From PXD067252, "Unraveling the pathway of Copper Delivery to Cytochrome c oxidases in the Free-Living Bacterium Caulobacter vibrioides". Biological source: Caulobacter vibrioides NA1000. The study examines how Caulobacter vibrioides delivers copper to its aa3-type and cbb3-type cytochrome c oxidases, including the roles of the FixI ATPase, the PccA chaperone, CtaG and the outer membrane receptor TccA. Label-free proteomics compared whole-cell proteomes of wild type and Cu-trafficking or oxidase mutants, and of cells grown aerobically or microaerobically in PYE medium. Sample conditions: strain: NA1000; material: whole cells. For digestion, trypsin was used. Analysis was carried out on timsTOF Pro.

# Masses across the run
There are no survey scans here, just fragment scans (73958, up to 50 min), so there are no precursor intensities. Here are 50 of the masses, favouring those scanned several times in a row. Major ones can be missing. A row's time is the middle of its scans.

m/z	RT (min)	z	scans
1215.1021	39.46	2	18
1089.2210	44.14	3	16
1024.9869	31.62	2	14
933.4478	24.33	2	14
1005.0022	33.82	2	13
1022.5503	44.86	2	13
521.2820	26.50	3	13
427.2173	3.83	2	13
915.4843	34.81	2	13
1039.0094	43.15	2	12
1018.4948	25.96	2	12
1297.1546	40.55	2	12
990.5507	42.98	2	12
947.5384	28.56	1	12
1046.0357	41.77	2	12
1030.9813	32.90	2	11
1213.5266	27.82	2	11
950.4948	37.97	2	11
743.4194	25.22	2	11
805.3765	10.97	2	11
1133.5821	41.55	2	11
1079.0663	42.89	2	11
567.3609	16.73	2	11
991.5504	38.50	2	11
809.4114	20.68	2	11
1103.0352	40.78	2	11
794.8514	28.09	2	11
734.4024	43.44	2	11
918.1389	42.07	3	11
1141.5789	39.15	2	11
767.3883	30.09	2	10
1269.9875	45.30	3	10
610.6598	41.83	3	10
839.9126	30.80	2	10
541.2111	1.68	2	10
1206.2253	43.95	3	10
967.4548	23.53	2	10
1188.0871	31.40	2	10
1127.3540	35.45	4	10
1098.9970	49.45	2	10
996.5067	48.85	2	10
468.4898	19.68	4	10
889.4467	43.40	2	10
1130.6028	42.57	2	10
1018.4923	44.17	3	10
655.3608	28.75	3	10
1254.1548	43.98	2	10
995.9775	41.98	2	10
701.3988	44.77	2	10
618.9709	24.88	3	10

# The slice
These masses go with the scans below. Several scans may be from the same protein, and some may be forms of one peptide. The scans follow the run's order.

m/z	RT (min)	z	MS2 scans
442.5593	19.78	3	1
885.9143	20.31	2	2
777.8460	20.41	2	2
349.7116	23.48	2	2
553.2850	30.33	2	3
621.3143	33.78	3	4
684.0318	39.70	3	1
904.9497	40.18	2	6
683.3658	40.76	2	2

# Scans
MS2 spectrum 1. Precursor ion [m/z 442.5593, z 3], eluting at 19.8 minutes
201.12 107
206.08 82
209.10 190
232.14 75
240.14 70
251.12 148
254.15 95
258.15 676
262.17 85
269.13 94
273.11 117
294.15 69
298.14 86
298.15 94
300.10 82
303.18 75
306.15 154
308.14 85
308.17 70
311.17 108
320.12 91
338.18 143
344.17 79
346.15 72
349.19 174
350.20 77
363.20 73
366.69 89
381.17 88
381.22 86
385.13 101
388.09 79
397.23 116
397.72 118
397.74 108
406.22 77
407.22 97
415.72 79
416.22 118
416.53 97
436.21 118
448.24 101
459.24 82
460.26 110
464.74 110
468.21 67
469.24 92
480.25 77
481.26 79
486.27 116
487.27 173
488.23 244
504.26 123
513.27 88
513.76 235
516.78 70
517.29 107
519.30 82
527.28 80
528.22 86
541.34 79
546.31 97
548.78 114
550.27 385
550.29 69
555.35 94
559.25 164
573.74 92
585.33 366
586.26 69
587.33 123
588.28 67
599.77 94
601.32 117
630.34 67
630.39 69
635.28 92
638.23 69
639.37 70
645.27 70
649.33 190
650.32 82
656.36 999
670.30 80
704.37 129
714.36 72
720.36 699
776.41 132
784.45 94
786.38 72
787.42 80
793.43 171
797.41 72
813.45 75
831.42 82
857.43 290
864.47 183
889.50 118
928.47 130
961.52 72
Top candidate: TQAPAHAVLDM(+15.99)R
Chance of being right: 0.99
Source protein: Two-component receiver protein SpdR (spdR, A0A0H3C6B9)
Ion assignments:
ion	m/z
y2-CH4SO	258.15
internal-HAV	308.17
b4-NH3	381.17
y8++	464.74
b5	469.24
y9-CH4SO++	481.26
y4-CH4SO	486.27
y9-H2O++	504.26
y9++	513.27
y10-CH4SO++	516.78
y10++	548.78
y4	550.27
b6-H2O	588.28
y5	649.33
y6	720.36
b8	776.41
y7-CH4SO	793.43
y7	857.43
y8-CH4SO	864.47
b9	889.50
y8	928.47
y9-CH4SO	961.52

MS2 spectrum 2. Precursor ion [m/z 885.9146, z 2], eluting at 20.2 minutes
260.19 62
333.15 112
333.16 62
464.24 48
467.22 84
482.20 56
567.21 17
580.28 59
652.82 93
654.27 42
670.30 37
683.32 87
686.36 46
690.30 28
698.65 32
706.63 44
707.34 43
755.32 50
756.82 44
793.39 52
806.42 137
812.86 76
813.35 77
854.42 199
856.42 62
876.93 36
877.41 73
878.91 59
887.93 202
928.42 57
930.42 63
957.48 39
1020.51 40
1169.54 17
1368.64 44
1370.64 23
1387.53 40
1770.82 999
Top candidate: NAFAHESGIHQDGM(+15.99)LK
Chance of being right: 0.90
Source protein: 2-isopropylmalate synthase (leuA, B8H607)
Ion assignments:
ion	m/z
y2	260.19
b3	333.16
b6	670.30
y6-NH3	690.30
y6	707.34
b15++	812.86
precursor-NH3++	877.41
y8	957.48
precursor	1770.82

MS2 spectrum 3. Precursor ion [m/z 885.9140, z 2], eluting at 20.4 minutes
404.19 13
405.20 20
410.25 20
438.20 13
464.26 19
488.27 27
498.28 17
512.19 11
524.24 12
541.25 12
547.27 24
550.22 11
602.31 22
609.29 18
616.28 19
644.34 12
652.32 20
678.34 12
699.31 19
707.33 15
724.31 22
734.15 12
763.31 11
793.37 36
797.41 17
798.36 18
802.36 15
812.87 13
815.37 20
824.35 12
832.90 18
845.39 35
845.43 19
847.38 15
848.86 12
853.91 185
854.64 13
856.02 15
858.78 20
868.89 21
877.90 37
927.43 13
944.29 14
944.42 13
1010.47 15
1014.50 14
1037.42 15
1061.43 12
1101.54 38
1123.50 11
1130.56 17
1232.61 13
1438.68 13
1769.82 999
Top candidate: NAFAHESGIHQDGM(+15.99)LK
Chance of being right: 0.90
Source protein: 2-isopropylmalate synthase (leuA, B8H607)
Ion assignments:
ion	m/z
b4	404.19
y4	464.26
b10-NH3++	524.24
b5	541.25
y6	707.33
y14++	793.37
b15++	812.87
precursor-CH4SO++	853.91
b9	927.43
y9	1014.50
y10	1101.54
y13	1438.68

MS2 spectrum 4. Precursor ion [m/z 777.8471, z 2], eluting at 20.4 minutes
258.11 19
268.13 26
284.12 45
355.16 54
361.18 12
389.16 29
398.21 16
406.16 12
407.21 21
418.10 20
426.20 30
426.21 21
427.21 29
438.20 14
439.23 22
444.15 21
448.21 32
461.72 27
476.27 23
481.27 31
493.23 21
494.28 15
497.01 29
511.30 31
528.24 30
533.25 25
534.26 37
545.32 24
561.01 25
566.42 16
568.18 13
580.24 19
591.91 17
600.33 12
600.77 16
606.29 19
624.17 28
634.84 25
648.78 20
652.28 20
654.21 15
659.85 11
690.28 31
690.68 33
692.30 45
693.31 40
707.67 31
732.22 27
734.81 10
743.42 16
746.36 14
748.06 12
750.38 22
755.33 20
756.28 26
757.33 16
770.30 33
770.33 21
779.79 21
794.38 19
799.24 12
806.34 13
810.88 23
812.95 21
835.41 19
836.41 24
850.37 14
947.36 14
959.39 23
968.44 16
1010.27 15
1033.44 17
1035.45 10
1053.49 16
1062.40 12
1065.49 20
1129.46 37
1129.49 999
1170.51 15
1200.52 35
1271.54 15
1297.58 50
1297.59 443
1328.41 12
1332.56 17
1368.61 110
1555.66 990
Top candidate: DAAPAPPENPM(+15.99)SADR
Chance of being right: 0.99
Source protein: Two-component receiver protein SpdR (spdR, A0A0H3C6B9)
Ion assignments:
ion	m/z
b3	258.11
b4	355.16
y3	361.18
b5	426.20
internal-PPEN	438.20
y4	448.21
y11++	600.77
internal-PAPPEN	606.29
y6	692.30
y7	806.34
y9-CH4SO	968.44
y10-CH4SO	1065.49
y10	1129.49
y11	1200.52
y12	1297.59
y13	1368.61

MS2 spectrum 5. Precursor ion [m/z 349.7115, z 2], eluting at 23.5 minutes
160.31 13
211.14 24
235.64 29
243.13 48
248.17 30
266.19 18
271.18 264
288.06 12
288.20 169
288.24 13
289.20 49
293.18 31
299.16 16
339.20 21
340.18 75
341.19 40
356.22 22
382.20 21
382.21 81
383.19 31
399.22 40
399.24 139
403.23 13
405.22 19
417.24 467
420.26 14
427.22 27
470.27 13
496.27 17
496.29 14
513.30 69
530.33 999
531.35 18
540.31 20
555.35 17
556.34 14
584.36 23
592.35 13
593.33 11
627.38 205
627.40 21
Top candidate: no reliable match

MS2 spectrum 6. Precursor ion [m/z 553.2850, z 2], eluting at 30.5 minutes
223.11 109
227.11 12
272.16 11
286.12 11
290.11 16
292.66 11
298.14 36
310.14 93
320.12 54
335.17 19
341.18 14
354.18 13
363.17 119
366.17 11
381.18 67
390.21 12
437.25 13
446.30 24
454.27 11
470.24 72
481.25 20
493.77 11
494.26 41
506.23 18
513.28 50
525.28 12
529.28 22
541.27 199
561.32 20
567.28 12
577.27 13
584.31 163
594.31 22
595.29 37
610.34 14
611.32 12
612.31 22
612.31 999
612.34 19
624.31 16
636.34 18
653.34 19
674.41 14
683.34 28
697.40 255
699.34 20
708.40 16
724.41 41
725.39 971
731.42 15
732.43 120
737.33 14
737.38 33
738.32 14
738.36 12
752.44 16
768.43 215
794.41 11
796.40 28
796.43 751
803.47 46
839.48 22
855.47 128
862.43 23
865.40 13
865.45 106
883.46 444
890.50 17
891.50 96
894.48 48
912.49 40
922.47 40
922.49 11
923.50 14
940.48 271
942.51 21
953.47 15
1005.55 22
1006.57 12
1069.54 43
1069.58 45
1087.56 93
Top candidate: SRPEAAIASGF
Chance of being right: 0.99
Source protein: 2-isopropylmalate synthase (leuA, B8H607)
Ion assignments:
ion	m/z
y2	223.11
b2-NH3	227.11
internal-IAS	272.16
internal-PEA	298.14
y3	310.14
y4-H2O	363.17
y4	381.18
b4	470.24
y5	494.26
a5	513.28
b5	541.27
a6	584.31
b6-NH3	595.29
b6	612.31
y7	636.34
a7	697.40
b7	725.39
a8	768.43
b8	796.43
a9	855.47
y9	862.43
b9-H2O	865.45
b9	883.46
a10	912.49
b10-H2O	922.47
b10	940.48
Probably co-isolated: VNSAGLDLSVK (2+, m/z 551.81): y4 446.30, y5 561.32, y6 674.41, y7 731.42

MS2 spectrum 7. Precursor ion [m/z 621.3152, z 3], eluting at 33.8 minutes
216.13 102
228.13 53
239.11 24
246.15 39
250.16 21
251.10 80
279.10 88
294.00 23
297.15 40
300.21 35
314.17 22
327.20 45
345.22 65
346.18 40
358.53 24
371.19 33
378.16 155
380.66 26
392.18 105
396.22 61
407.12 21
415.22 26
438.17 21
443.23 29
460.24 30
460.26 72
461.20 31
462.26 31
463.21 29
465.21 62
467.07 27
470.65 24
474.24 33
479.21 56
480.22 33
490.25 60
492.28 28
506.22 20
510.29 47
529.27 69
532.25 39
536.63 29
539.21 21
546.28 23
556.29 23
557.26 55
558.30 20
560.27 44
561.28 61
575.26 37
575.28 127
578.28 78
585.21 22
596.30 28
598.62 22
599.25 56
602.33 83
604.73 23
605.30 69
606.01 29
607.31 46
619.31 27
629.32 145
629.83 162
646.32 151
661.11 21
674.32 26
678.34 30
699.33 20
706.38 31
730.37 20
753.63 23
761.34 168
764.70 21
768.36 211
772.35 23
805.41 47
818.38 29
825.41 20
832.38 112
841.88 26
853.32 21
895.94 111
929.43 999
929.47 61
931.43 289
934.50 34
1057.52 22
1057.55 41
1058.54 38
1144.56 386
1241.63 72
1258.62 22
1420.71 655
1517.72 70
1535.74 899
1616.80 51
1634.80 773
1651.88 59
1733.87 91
Top candidate: AGVVDYLSKPADADDVAR
Chance of being right: 0.99
Source protein: Two-component receiver protein SpdR (spdR, A0A0H3C6B9)
Ion assignments:
ion	m/z
internal-SK	216.13
b3	228.13
y2	246.15
internal-DY	279.10
b4	327.20
y3	345.22
internal-GVVD	371.19
internal-DYL	392.18
y4	460.26
internal-DYLS	479.21
internal-YLSK	492.28
y10++	529.27
y5-H2O	557.26
y5	575.28
internal-PADADD	585.21
b6	605.30
y12++	629.32
y12++ isotope	629.83
y6	646.32
y7	761.34
y14++	768.36
b8	805.41
y8	832.38
y17++	895.94
y9	929.43
y10	1057.52
y11	1144.56
y13	1420.71
b15	1517.72
y14	1535.74
b16	1616.80
y15	1634.80
y16	1733.87

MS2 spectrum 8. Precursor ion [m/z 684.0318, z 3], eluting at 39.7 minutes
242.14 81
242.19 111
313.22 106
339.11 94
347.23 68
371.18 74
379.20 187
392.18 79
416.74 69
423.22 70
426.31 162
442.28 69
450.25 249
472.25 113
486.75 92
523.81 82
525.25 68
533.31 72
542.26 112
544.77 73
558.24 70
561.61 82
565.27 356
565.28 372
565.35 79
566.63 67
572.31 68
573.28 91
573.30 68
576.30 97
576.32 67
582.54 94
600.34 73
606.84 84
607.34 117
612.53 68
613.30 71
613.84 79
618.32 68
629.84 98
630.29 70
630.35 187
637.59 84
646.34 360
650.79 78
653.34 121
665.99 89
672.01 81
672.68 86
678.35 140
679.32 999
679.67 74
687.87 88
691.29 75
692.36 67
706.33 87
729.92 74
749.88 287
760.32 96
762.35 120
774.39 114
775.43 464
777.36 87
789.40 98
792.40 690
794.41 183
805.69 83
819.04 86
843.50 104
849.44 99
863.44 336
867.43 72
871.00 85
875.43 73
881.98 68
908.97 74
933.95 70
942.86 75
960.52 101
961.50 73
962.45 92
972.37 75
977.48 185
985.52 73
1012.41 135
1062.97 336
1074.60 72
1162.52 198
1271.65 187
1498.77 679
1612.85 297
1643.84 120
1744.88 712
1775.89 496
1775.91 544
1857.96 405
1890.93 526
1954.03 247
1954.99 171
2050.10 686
Top candidate: LKALGYELGQNALNDAFGR
Chance of being right: 0.99
Source protein: 2-isopropylmalate synthase (leuA, B8H607)
Ion assignments:
ion	m/z
b2	242.19
b3	313.22
y3	379.20
y8-H2O++	423.22
b4	426.31
y4	450.25
y10-NH3++	544.77
y5	565.27
y11-NH3++	573.28
b12++	629.84
precursor-NH3+++	678.35
y6	679.32
y7-H2O	774.39
b7	775.43
y7	792.40
y8	863.44
y9	977.48
b18-H2O	1857.96

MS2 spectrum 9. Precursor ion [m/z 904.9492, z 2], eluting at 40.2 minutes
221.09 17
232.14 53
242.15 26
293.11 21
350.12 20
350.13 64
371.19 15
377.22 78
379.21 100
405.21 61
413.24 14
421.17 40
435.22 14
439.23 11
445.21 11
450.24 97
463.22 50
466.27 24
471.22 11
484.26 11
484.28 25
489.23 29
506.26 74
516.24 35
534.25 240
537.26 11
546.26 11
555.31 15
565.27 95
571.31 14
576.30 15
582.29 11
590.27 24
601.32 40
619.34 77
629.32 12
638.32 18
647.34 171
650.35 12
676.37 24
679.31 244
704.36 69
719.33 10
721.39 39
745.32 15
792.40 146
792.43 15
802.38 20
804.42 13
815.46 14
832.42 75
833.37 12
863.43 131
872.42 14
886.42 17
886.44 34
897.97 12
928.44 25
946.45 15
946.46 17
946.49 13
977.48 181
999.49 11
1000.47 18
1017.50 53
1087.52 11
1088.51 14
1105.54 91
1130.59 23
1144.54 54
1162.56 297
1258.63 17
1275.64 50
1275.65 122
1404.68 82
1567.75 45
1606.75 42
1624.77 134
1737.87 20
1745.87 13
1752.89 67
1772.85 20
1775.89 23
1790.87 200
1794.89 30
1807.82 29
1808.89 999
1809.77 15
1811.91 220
Compared with scan 8, the neutral mass is about 241.19 Da lighter. Recurring here: that scan's y3, y4, y5, y6, y7, y8 and y9. Moved by the same mass: that scan's b7 to 534.25 (b5 here).
Top candidate: ALGYELGQNALNDAFGR
Chance of being right: 0.99
Source protein: 2-isopropylmalate synthase (leuA, B8H607)
Ion assignments:
ion	m/z
y2	232.14
b3	242.15
internal-YE	293.11
internal-GYE	350.13
a4	377.22
y3	379.21
b4	405.21
y4	450.24
internal-LGYE	463.22
a5	506.26
b5-H2O	516.24
b5	534.25
y5	565.27
a6	619.34
b6-H2O	629.32
y12++	638.32
b6	647.34
a7	676.37
y6	679.31
b7	704.36
y7	792.40
a8	804.42
b8	832.42
y8	863.43
b9-H2O	928.44
b9	946.46
y9	977.48
b10-H2O	999.49
b10-NH3	1000.47
b10	1017.50
y10-H2O	1087.52
y10-NH3	1088.51
y10	1105.54
b11	1130.59
y11-H2O	1144.54
y11	1162.56
y12-NH3	1258.63
y12	1275.65
y13	1404.68
y14	1567.75
y15-H2O	1606.75
y15	1624.77
y16	1737.87
precursor	1808.89

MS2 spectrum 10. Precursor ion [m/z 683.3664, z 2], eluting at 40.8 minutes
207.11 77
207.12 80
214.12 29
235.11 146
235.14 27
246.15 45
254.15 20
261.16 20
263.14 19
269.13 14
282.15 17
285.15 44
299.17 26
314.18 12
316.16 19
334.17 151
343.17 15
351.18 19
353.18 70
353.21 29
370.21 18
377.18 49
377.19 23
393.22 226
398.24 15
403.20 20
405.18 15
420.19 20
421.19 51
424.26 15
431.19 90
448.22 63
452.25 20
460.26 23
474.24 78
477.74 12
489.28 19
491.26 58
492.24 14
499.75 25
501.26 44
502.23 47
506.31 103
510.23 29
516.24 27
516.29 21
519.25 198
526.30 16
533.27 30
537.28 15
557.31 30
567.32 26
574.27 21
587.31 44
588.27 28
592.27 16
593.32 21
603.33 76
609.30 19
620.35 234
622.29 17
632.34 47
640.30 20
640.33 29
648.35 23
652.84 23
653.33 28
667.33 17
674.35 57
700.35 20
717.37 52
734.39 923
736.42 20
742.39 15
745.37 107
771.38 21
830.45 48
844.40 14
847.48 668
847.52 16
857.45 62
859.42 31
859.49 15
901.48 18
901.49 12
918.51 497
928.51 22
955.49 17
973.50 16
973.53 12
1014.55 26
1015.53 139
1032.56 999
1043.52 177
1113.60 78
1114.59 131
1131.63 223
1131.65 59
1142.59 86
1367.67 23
Top candidate: AYVNALNNLFAR
Chance of being right: 0.99
Source protein: 2-isopropylmalate synthase (leuA, B8H607)
Ion assignments:
ion	m/z
a2	207.12
internal-VN	214.12
b2	235.11
internal-YV-CO	235.14
y2	246.15
internal-LF	261.16
internal-YV	263.14
internal-VNA	285.15
internal-NAL	299.17
b3-H2O	316.16
b3	334.17
y3	393.22
internal-VNAL	398.24
b4-NH3	431.19
b4	448.22
y4-NH3	489.28
a5	491.26
b5-NH3	502.23
y4	506.31
b5	519.25
y5-NH3	603.33
y5	620.35
b6	632.34
precursor-H2O++	674.35
y6-NH3	717.37
y6	734.39
y7-NH3	830.45
y7	847.48
y8-NH3	901.49
y8	918.51
b9-H2O	955.49
b9	973.50
y9-NH3	1015.53
y9	1032.56
y10-NH3	1114.59
y10	1131.63

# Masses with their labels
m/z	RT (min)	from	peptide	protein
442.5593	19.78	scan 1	TQAPAHAVLDM(+15.99)R	spdR
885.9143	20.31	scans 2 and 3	NAFAHESGIHQDGM(+15.99)LK	leuA
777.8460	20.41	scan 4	DAAPAPPENPM(+15.99)SADR	spdR
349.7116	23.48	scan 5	unlabelled	-
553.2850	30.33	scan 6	SRPEAAIASGF	leuA
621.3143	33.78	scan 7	AGVVDYLSKPADADDVAR	spdR
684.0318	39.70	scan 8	LKALGYELGQNALNDAFGR	leuA
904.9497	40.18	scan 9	ALGYELGQNALNDAFGR	leuA
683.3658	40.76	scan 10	AYVNALNNLFAR	leuA

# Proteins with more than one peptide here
- Scans 1, 4 and 7: 3 peptides of Two-component receiver protein SpdR (spdR, A0A0H3C6B9). These scans cover residues 55-66, 106-123 and 130-144 of its 185 residues.
- Scans 2, 3, 6, 8, 9 and 10: 5 peptides of 2-isopropylmalate synthase (leuA, B8H607). These scans cover residues 301-316, 351-369, 499-510 and 514-524 of its 524 residues.